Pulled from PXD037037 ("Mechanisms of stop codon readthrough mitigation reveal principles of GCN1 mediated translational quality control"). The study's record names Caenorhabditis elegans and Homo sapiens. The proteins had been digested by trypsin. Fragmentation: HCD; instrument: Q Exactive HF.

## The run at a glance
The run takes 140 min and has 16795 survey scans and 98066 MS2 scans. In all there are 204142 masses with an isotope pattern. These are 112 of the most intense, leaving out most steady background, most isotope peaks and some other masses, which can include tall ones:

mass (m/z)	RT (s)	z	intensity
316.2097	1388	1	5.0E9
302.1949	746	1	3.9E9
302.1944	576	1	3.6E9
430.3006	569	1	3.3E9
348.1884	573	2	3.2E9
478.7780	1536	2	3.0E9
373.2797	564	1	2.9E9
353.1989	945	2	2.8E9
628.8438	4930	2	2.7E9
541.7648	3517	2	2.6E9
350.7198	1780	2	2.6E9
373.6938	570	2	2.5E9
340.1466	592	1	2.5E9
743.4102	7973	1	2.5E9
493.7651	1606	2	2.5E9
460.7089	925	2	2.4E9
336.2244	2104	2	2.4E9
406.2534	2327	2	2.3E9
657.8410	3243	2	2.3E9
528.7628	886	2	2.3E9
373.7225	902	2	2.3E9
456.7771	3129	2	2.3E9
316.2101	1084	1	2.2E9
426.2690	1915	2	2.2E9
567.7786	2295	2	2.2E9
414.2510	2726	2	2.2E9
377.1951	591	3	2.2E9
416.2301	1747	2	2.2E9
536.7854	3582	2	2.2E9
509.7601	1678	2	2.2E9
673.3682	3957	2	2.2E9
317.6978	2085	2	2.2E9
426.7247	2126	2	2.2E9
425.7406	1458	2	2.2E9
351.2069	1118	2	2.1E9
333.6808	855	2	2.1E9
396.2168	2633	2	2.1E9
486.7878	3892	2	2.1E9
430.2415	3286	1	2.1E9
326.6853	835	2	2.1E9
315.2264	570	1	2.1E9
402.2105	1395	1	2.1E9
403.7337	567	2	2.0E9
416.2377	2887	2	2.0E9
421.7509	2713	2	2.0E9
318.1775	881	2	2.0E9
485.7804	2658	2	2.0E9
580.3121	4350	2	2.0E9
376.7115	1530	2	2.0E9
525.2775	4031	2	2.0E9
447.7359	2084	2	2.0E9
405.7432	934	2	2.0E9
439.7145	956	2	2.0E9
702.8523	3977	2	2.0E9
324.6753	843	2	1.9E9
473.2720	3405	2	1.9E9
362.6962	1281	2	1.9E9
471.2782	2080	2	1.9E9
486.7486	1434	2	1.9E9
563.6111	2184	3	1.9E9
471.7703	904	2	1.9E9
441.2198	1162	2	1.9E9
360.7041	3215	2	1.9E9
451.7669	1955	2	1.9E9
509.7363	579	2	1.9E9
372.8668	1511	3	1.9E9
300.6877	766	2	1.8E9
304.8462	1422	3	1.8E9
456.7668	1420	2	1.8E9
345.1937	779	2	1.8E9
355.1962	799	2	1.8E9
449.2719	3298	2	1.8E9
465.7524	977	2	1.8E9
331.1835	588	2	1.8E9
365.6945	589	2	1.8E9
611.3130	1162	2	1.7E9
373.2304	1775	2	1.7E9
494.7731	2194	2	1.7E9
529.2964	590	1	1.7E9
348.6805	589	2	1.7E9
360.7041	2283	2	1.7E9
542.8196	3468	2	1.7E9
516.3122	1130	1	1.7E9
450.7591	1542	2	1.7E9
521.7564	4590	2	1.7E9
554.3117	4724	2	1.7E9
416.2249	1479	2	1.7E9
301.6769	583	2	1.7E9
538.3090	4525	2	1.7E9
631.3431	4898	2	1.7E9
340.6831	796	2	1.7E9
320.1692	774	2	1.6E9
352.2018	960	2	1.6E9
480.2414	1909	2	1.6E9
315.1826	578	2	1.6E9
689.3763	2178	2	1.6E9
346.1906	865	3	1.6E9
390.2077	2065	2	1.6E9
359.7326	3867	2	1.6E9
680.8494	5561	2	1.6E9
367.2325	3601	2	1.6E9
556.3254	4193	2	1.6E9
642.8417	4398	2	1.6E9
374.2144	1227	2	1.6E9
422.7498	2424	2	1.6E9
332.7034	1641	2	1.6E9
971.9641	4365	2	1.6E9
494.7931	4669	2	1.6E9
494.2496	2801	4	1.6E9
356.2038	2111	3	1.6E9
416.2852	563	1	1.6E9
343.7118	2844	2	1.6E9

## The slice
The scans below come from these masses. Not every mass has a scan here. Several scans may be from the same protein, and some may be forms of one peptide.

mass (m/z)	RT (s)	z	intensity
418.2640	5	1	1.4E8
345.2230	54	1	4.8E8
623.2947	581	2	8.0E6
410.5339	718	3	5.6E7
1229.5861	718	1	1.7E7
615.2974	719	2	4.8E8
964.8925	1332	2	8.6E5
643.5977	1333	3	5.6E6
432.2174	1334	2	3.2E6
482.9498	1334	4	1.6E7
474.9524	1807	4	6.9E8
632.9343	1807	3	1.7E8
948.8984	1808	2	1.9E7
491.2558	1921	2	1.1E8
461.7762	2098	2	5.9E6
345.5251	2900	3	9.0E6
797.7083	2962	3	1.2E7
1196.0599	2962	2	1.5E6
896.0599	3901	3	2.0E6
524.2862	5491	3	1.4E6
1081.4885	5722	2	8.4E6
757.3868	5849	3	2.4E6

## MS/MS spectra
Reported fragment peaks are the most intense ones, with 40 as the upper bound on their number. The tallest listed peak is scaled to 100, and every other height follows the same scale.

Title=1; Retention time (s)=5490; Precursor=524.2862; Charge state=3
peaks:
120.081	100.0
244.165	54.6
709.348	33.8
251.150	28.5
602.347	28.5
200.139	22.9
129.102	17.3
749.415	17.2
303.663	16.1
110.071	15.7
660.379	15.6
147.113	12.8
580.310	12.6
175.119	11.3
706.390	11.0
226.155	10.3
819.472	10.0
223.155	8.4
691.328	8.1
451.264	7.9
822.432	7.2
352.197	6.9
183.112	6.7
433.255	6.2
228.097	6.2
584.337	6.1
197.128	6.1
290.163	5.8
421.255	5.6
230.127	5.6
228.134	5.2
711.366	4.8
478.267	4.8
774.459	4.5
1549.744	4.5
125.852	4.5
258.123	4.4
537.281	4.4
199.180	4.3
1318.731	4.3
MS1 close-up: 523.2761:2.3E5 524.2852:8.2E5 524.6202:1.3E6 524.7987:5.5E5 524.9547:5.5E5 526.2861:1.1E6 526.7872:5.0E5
Peptide call: HLTVEELFGTSLPK
Certainty: 0.99
Protein: mRNA-decapping enzyme 1A (DCP1A, Q9NPI6, Homo sapiens)
Marked peaks:
110.071: imm(H)
120.081: imm(F)
129.102: y1-H2O
147.113: y1
223.155: a2
226.155: y2-H2O
244.165: y2
251.150: b2
352.197: b3
433.255: b4-H2O
451.264: b4
580.310: b5
584.337: y6-H2O
602.347: y6
709.348: b6
749.415: y7
822.432: b7

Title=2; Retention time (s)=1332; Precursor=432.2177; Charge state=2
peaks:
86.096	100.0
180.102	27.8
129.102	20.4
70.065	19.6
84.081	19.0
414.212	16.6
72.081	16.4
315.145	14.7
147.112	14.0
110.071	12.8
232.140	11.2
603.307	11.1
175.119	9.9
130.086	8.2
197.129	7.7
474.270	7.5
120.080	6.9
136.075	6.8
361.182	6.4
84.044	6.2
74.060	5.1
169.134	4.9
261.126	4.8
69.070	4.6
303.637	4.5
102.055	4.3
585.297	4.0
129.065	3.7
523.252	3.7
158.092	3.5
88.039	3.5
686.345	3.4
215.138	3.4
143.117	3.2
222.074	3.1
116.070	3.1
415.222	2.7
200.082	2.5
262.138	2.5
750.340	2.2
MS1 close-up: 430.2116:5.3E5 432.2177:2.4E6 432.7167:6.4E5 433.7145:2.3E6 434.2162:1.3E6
Peptide call: IM[Oxidation]ELEGR
Certainty: 0.99
Protein: Golgi membrane protein 1 (GOLM1, Q8NBJ4, Homo sapiens)
Marked peaks:
84.044: imm(E-H2O)
86.096: imm(L/I)
102.055: imm(E)
158.092: y1-NH3
175.119: y1
197.129: b2-CH4SO
232.140: y2
261.126: b2
361.182: y3
474.270: y4
585.297: y5-H2O
603.307: y5
686.345: y6-CH4SO
750.340: y6

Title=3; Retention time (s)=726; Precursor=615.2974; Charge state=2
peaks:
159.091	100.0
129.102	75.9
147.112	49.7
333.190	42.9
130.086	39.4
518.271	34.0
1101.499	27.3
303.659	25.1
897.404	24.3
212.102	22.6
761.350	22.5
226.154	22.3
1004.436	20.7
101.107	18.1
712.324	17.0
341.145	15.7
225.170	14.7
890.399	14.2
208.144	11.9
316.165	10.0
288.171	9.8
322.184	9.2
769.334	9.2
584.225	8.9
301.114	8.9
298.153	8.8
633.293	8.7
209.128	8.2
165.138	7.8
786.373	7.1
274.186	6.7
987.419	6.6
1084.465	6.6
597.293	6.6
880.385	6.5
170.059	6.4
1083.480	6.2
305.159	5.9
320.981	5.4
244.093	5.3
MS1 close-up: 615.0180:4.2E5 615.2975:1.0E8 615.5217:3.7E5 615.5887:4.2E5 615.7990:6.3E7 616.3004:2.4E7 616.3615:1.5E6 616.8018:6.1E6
Peptide call: KPNEGADGQWK
Certainty: 0.99
Protein: SERPINE1 mRNA-binding protein 1 (SERBP1, Q8NC51, Homo sapiens)
Marked peaks:
101.107: a1
129.102: y1-H2O
130.086: y1-NH3
147.112: y1
159.091: imm(W)
208.144: b2-H2O
209.128: b2-NH3
212.102: internal PN
226.154: b2
244.093: internal NE
301.114: internal NEG
316.165: y2-NH3
322.184: b3-H2O
333.190: y2
341.145: internal PNE
518.271: y4
584.225: internal PNEGAD
597.293: b6
633.293: y5
712.324: b7
761.350: y7
769.334: b8
880.385: b9-NH3
890.399: y8
897.404: b9
987.419: y9-NH3
1004.436: y9
1083.480: b10
1084.465: y10-NH3
1101.499: y10

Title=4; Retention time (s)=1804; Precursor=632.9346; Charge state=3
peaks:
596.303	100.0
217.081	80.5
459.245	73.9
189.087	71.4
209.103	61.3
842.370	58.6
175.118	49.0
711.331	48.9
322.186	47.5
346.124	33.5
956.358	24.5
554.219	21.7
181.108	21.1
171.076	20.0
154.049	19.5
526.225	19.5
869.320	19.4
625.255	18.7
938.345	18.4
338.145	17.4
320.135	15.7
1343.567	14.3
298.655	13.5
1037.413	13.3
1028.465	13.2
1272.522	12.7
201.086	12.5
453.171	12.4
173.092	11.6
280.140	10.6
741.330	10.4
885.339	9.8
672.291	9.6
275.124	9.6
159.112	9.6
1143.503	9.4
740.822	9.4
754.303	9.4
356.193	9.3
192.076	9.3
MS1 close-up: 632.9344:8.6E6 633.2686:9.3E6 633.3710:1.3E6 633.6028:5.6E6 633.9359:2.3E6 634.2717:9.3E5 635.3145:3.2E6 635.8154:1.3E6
Peptide call: SEEAHAEDSVMDHHFR
Certainty: 0.99
Protein: SERPINE1 mRNA-binding protein 1 (SERBP1, Q8NC51, Homo sapiens)
Marked peaks:
173.092: internal EA-CO
175.118: y1
181.108: internal AH-CO
189.087: a2
201.086: internal EA
209.103: internal AH
217.081: b2
275.124: internal HH
280.140: internal AHA
298.655: y4 2+
320.135: internal EAH-H2O
322.186: y2
338.145: internal EAH
346.124: b3
453.171: internal HAED
459.245: y3
526.225: a5
554.219: b5
596.303: y4
625.255: b6
672.291: y11 2+
711.331: y5
740.822: y12 2+
741.330: y12 2+ iso1
754.303: b7
842.370: y6
869.320: b8
938.345: b9-H2O
956.358: b9
1028.465: y8
1037.413: b10-H2O
1143.503: y9
1343.567: y11

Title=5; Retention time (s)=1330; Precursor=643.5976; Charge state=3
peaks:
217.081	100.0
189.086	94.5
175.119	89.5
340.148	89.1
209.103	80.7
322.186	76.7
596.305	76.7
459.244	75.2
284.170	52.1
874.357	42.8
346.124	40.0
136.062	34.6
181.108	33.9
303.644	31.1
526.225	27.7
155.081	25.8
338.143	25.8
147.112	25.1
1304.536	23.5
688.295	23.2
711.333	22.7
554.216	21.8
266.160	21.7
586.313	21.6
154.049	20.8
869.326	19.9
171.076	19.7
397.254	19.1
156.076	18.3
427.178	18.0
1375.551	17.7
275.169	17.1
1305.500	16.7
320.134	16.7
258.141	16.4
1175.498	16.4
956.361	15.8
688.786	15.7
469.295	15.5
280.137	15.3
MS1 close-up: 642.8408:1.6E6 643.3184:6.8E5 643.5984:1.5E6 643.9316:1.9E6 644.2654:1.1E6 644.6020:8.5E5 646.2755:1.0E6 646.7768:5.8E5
Relative to scan 4, the neutral mass is about 31.99 Da heavier. The peaks in common include scan 4's b5, b8, b9, y1, y2, y3, y4 and y5. Shifted by that mass, divided by the ion's charge: that scan's y6 to 874.357, y9 to 1175.498, y11 to 1375.551, y11 2+ to 688.295.
Peptide call: SEEAHAEDSVM[Dioxidation]DHHFR
Certainty: 0.90
Protein: SERPINE1 mRNA-binding protein 1 (SERBP1, Q8NC51, Homo sapiens)
Marked peaks:
175.119: y1
181.108: internal AH-CO
189.086: a2
209.103: internal AH
217.081: b2
280.137: internal AHA
320.134: internal EAH-H2O
322.186: y2
338.143: internal EAH
346.124: b3
459.244: y3
526.225: a5
554.216: b5
596.305: y4
688.295: y11 2+
711.333: y5
869.326: b8
874.357: y6
956.361: b9
1175.498: y9
1304.536: y10
1375.551: y11

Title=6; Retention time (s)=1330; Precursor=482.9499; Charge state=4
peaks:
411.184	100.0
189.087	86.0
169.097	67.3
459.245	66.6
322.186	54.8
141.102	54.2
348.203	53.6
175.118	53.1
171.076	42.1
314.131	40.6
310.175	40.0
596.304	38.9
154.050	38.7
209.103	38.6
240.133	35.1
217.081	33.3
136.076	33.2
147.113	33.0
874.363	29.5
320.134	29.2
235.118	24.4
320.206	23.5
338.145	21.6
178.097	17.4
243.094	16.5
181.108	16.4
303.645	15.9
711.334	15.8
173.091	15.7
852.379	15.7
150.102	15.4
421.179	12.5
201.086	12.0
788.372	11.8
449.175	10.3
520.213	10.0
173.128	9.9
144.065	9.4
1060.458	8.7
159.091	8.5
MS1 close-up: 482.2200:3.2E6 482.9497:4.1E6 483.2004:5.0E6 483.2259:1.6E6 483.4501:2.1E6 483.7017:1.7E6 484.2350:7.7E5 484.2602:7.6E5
The same neutral mass as scan 5, at another charge and at about the same time. The peaks in common include scan 5's b2, y1, y2, y3, y4, y5 and y6.
Peptide call: SEEAHAEDSVM[Dioxidation]DHHFR
Certainty: 0.90
Protein: SERPINE1 mRNA-binding protein 1 (SERBP1, Q8NC51, Homo sapiens)
Marked peaks:
175.118: y1
189.087: a2
217.081: b2
320.134: internal EAH-H2O
322.186: y2
338.145: internal EAH
459.245: y3
596.304: y4
711.334: y5
874.363: y6
1060.458: y8

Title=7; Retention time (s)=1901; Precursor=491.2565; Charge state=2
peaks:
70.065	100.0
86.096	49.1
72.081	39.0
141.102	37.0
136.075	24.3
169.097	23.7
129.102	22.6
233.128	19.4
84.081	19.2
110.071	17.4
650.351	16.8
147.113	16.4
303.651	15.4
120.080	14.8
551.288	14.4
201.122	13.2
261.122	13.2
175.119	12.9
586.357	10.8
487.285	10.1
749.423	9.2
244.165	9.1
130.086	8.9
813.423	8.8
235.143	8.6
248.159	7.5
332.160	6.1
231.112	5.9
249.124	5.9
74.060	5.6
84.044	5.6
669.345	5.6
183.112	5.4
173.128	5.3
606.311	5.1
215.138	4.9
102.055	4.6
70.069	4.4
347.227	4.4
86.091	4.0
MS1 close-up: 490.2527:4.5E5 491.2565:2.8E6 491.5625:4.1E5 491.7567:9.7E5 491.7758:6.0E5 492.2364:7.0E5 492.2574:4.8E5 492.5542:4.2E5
Peptide call: APYVGM[Oxidation]VTK
Certainty: 0.99
Protein: CCR4-NOT transcription complex subunit 2 (CNOT2, Q9NZN8, Homo sapiens)
Marked peaks:
70.065: imm(P)
72.081: imm(V)
74.060: imm(T)
84.081: imm(K-NH3)
129.102: y1-H2O
130.086: y1-NH3
136.075: imm(Y)
141.102: a2
147.113: y1
169.097: b2
173.128: internal VT-CO
183.112: internal VT-H2O
201.122: internal VT
233.128: internal PY-CO
248.159: y2
261.122: internal PY
332.160: b3
347.227: y3
487.285: y5-CH4SO
551.288: y5
586.357: y6-CH4SO
650.351: y6
813.423: y7

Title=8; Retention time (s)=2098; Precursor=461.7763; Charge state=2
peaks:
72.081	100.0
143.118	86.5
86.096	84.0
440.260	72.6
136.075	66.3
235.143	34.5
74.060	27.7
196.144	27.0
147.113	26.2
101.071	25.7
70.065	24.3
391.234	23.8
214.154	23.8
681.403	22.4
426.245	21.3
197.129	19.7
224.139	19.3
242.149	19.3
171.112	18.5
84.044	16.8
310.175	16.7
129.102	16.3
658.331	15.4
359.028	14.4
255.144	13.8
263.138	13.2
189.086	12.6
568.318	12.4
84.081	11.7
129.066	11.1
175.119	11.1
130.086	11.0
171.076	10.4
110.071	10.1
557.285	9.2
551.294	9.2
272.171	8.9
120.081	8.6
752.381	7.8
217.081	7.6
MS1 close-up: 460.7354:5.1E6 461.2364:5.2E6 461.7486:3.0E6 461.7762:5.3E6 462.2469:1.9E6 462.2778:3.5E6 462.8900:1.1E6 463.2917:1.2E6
Peptide call: QLLQPAPR
Certainty: 0.99
Protein: Complement component 1 Q subcomponent-binding protein, mitochondrial (C1QBP, Q07021, Homo sapiens)
Marked peaks:
70.065: imm(P)
84.044: imm(Q-NH3)
86.096: imm(L/I)
101.071: a1
175.119: y1
214.154: a2
224.139: b2-H2O
242.149: b2
255.144: y2-NH3
272.171: y2
440.260: y4
551.294: y5-NH3
568.318: y5
681.403: y6

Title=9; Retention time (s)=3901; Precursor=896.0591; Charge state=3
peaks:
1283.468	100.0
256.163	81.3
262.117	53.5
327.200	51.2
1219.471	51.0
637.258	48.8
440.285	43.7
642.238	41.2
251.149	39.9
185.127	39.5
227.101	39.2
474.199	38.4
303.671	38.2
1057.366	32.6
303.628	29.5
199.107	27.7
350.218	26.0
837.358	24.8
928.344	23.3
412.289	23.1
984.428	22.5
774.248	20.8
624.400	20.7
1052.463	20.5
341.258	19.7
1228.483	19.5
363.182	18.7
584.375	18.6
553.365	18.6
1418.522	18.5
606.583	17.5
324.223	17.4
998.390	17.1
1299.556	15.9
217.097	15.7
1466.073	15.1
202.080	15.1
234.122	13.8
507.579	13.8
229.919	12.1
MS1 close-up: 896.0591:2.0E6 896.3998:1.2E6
Peptide call: LAALALASSENSSSTPEEC[Carbamidomethyl]EEM[Oxidation]SEK
Certainty: 0.90
Protein: Nucleolar protein 56 (NOP56, O00567, Homo sapiens)
Marked peaks:
185.127: b2
256.163: b3
327.200: internal AALA
363.182: y3
412.289: a5
440.285: b5
553.365: b6
624.400: b7
642.238: y10 2+
928.344: y7
1057.366: y8
1219.471: y10-CH4SO
1283.468: y10

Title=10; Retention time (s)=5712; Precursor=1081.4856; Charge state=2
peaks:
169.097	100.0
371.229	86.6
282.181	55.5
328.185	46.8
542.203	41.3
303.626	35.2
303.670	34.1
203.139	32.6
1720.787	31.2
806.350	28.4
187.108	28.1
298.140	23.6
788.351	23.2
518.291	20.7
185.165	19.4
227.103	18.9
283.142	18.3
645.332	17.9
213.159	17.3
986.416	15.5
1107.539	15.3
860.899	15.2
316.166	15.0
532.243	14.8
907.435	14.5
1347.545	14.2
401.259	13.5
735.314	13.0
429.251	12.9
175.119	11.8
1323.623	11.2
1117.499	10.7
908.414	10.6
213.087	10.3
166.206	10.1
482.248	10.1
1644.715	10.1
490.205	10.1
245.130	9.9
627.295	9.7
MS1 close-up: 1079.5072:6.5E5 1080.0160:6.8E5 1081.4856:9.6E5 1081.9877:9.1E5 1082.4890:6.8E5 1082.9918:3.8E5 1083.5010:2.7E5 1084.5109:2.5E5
Peptide call: TDK[Carboxymethyl]SSASAPDVDDPEAFPALA
Certainty: 0.35
Protein: SERPINE1 mRNA-binding protein 1 (SERBP1, Q8NC51, Homo sapiens), if the peptide is right
Marked peaks:
203.139: y2
282.181: internal PAL
298.140: internal PEA
316.166: internal AFP
371.229: y4
429.251: internal FPAL
490.205: b4
518.291: y5
735.314: b7
788.351: b8-H2O
806.350: b8
1117.499: b11
1347.545: b13

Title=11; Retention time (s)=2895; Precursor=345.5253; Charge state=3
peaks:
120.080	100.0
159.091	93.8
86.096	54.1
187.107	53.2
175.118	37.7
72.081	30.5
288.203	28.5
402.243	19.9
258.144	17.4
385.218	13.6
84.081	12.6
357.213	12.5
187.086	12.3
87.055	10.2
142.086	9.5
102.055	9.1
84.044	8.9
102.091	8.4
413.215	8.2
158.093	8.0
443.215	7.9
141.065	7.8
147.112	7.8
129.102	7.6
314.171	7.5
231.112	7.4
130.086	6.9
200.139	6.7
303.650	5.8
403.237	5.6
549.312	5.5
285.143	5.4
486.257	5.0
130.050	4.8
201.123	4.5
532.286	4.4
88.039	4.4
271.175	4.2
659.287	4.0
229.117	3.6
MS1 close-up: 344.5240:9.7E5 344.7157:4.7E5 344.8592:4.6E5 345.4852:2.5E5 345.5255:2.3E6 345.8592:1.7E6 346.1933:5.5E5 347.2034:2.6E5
Peptide call: AK[Carboxymethyl]VEFNIR
Certainty: 0.70
Protein: SERPINE1 mRNA-binding protein 1 (SERBP1, Q8NC51, Homo sapiens), if the peptide is right
Marked peaks:
72.081: imm(V)
84.044: imm(E-H2O)
86.096: imm(L/I)
87.055: imm(N)
102.055: imm(E)
120.080: imm(F)
158.093: y1-NH3
175.118: y1
201.123: internal VE-CO
229.117: internal VE
258.144: b2
271.175: y2-NH3
288.203: y2
357.213: b3
385.218: y3-NH3
402.243: y3
486.257: b4
532.286: y4-NH3
549.312: y4

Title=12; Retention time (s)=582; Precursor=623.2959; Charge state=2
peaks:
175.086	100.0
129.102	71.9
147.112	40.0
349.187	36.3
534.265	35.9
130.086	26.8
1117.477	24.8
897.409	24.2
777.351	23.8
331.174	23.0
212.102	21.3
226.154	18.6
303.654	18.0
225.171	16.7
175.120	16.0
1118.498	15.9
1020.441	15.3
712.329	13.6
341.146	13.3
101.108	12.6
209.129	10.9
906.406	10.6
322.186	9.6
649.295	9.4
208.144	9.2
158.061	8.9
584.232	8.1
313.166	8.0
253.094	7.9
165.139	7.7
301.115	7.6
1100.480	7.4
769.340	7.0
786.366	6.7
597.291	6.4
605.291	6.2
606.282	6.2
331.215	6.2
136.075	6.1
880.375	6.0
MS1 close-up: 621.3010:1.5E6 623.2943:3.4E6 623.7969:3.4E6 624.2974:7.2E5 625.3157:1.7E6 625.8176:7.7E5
Compared with scan 3, the neutral mass is about 16.00 Da heavier. The peaks in common include scan 3's b2, b6, b7, b8, b9 and y1. Shifted by that mass: that scan's y2 to 349.187, y4 to 534.265, y5 to 649.295, y7 to 777.351, y8 to 906.406.
Peptide call: KPNEGADGQW[Oxidation]K
Certainty: 0.90
Protein: SERPINE1 mRNA-binding protein 1 (SERBP1, Q8NC51, Homo sapiens)
Marked peaks:
101.108: a1
129.102: y1-H2O
130.086: y1-NH3
147.112: y1
208.144: b2-H2O
209.129: b2-NH3
212.102: internal PN
226.154: b2
301.115: internal NEG
322.186: b3-H2O
331.174: y2-H2O
341.146: internal PNE
349.187: y2
534.265: y4
584.232: internal PNEGAD
597.291: b6
649.295: y5
712.329: b7
769.340: b8
777.351: y7
880.375: b9-NH3
897.409: b9
906.406: y8
1020.441: y9
1100.480: y10-NH3
1117.477: y10

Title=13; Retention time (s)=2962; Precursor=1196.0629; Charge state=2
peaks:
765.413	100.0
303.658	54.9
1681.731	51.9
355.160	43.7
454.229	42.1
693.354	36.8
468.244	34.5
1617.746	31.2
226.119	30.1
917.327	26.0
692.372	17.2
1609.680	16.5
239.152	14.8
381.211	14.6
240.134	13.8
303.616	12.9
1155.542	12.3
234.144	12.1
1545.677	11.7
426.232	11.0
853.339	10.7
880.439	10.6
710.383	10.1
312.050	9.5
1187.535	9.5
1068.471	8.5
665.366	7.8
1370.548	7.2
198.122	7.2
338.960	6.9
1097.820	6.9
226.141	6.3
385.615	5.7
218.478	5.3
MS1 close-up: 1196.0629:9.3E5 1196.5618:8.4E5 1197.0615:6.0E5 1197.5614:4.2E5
Peptide call: QKPQEVPQENGM[Oxidation]EDPSISFSK
Certainty: 0.90
Protein: Nucleolar protein 56 (NOP56, O00567, Homo sapiens)
Marked peaks:
198.122: internal PQ-CO
226.119: internal PQ
234.144: y2
239.152: b2-H2O
240.134: b2-NH3
355.160: internal PQE
381.211: y3
454.229: internal PQEV
468.244: y4
692.372: b6-H2O
693.354: b6-NH3
710.383: b6
765.413: y7
880.439: y8
1187.535: parent-NH3 2+
1609.680: b14-NH3
1681.731: y15

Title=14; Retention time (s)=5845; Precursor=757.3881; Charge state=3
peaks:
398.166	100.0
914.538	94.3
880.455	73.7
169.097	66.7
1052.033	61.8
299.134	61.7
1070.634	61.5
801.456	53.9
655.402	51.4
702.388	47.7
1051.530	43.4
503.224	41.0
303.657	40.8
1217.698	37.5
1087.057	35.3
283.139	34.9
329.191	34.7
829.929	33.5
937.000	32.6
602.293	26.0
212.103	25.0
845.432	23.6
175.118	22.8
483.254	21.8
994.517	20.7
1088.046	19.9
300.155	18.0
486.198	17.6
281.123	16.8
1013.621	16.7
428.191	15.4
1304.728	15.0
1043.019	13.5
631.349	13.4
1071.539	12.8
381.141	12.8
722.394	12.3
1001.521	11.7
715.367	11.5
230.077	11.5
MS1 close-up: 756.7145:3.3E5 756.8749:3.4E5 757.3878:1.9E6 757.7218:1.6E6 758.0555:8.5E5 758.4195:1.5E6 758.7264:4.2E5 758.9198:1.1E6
Peptide call: PANDITSQLEINFGDLGRPGR
Certainty: 0.99
Protein: SERPINE1 mRNA-binding protein 1 (SERBP1, Q8NC51, Homo sapiens)
Marked peaks:
169.097: b2
175.118: y1
230.077: internal ND
283.139: b3
329.191: y3
381.141: b4-NH3
398.166: b4
655.402: y6
722.394: y13 2+
829.929: y15 2+
880.455: y16 2+
937.000: y17 2+
994.517: y18 2+
1043.019: y19-NH3 2+
1051.530: y19 2+
1052.033: y19 2+ iso1
1071.539: y10-NH3
1087.057: y20 2+

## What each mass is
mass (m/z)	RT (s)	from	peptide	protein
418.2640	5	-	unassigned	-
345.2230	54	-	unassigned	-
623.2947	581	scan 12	KPNEGADGQW[Oxidation]K	SERBP1
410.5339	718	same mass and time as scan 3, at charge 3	KPNEGADGQWK	SERBP1
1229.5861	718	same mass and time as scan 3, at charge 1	KPNEGADGQWK	SERBP1
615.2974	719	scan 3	KPNEGADGQWK	SERBP1
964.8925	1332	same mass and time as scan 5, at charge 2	SEEAHAEDSVM[Dioxidation]DHHFR	SERBP1
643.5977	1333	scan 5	SEEAHAEDSVM[Dioxidation]DHHFR	SERBP1
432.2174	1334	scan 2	IM[Oxidation]ELEGR	GOLM1
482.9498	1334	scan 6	SEEAHAEDSVM[Dioxidation]DHHFR	SERBP1
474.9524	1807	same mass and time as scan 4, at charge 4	SEEAHAEDSVMDHHFR	SERBP1
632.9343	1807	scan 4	SEEAHAEDSVMDHHFR	SERBP1
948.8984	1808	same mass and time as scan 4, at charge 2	SEEAHAEDSVMDHHFR	SERBP1
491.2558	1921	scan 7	APYVGM[Oxidation]VTK	CNOT2
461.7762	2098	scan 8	QLLQPAPR	C1QBP
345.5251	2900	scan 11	AK[Carboxymethyl]VEFNIR (uncertain)	SERBP1, if the peptide is right
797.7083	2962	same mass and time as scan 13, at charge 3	QKPQEVPQENGM[Oxidation]EDPSISFSK	NOP56
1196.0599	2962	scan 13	QKPQEVPQENGM[Oxidation]EDPSISFSK	NOP56
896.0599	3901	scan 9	LAALALASSENSSSTPEEC[Carbamidomethyl]EEM[Oxidation]SEK	NOP56
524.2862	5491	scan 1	HLTVEELFGTSLPK	DCP1A
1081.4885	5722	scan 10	TDK[Carboxymethyl]SSASAPDVDDPEAFPALA (only a guess)	SERBP1, if the peptide is right
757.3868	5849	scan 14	PANDITSQLEINFGDLGRPGR	SERBP1

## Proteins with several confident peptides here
- Scans 3, 4, 5, 6, 12 and 14: 3 peptides of SERPINE1 mRNA-binding protein 1 (SERBP1, Q8NC51, Homo sapiens). These scans cover residues 310-320, 330-345 and 347-367 of its 408 residues. Scans 10 and 11 may belong here too.
- Scans 9 and 13: 2 peptides of Nucleolar protein 56 (NOP56, O00567, Homo sapiens). These scans cover residues 454-478 and 485-505 of its 594 residues.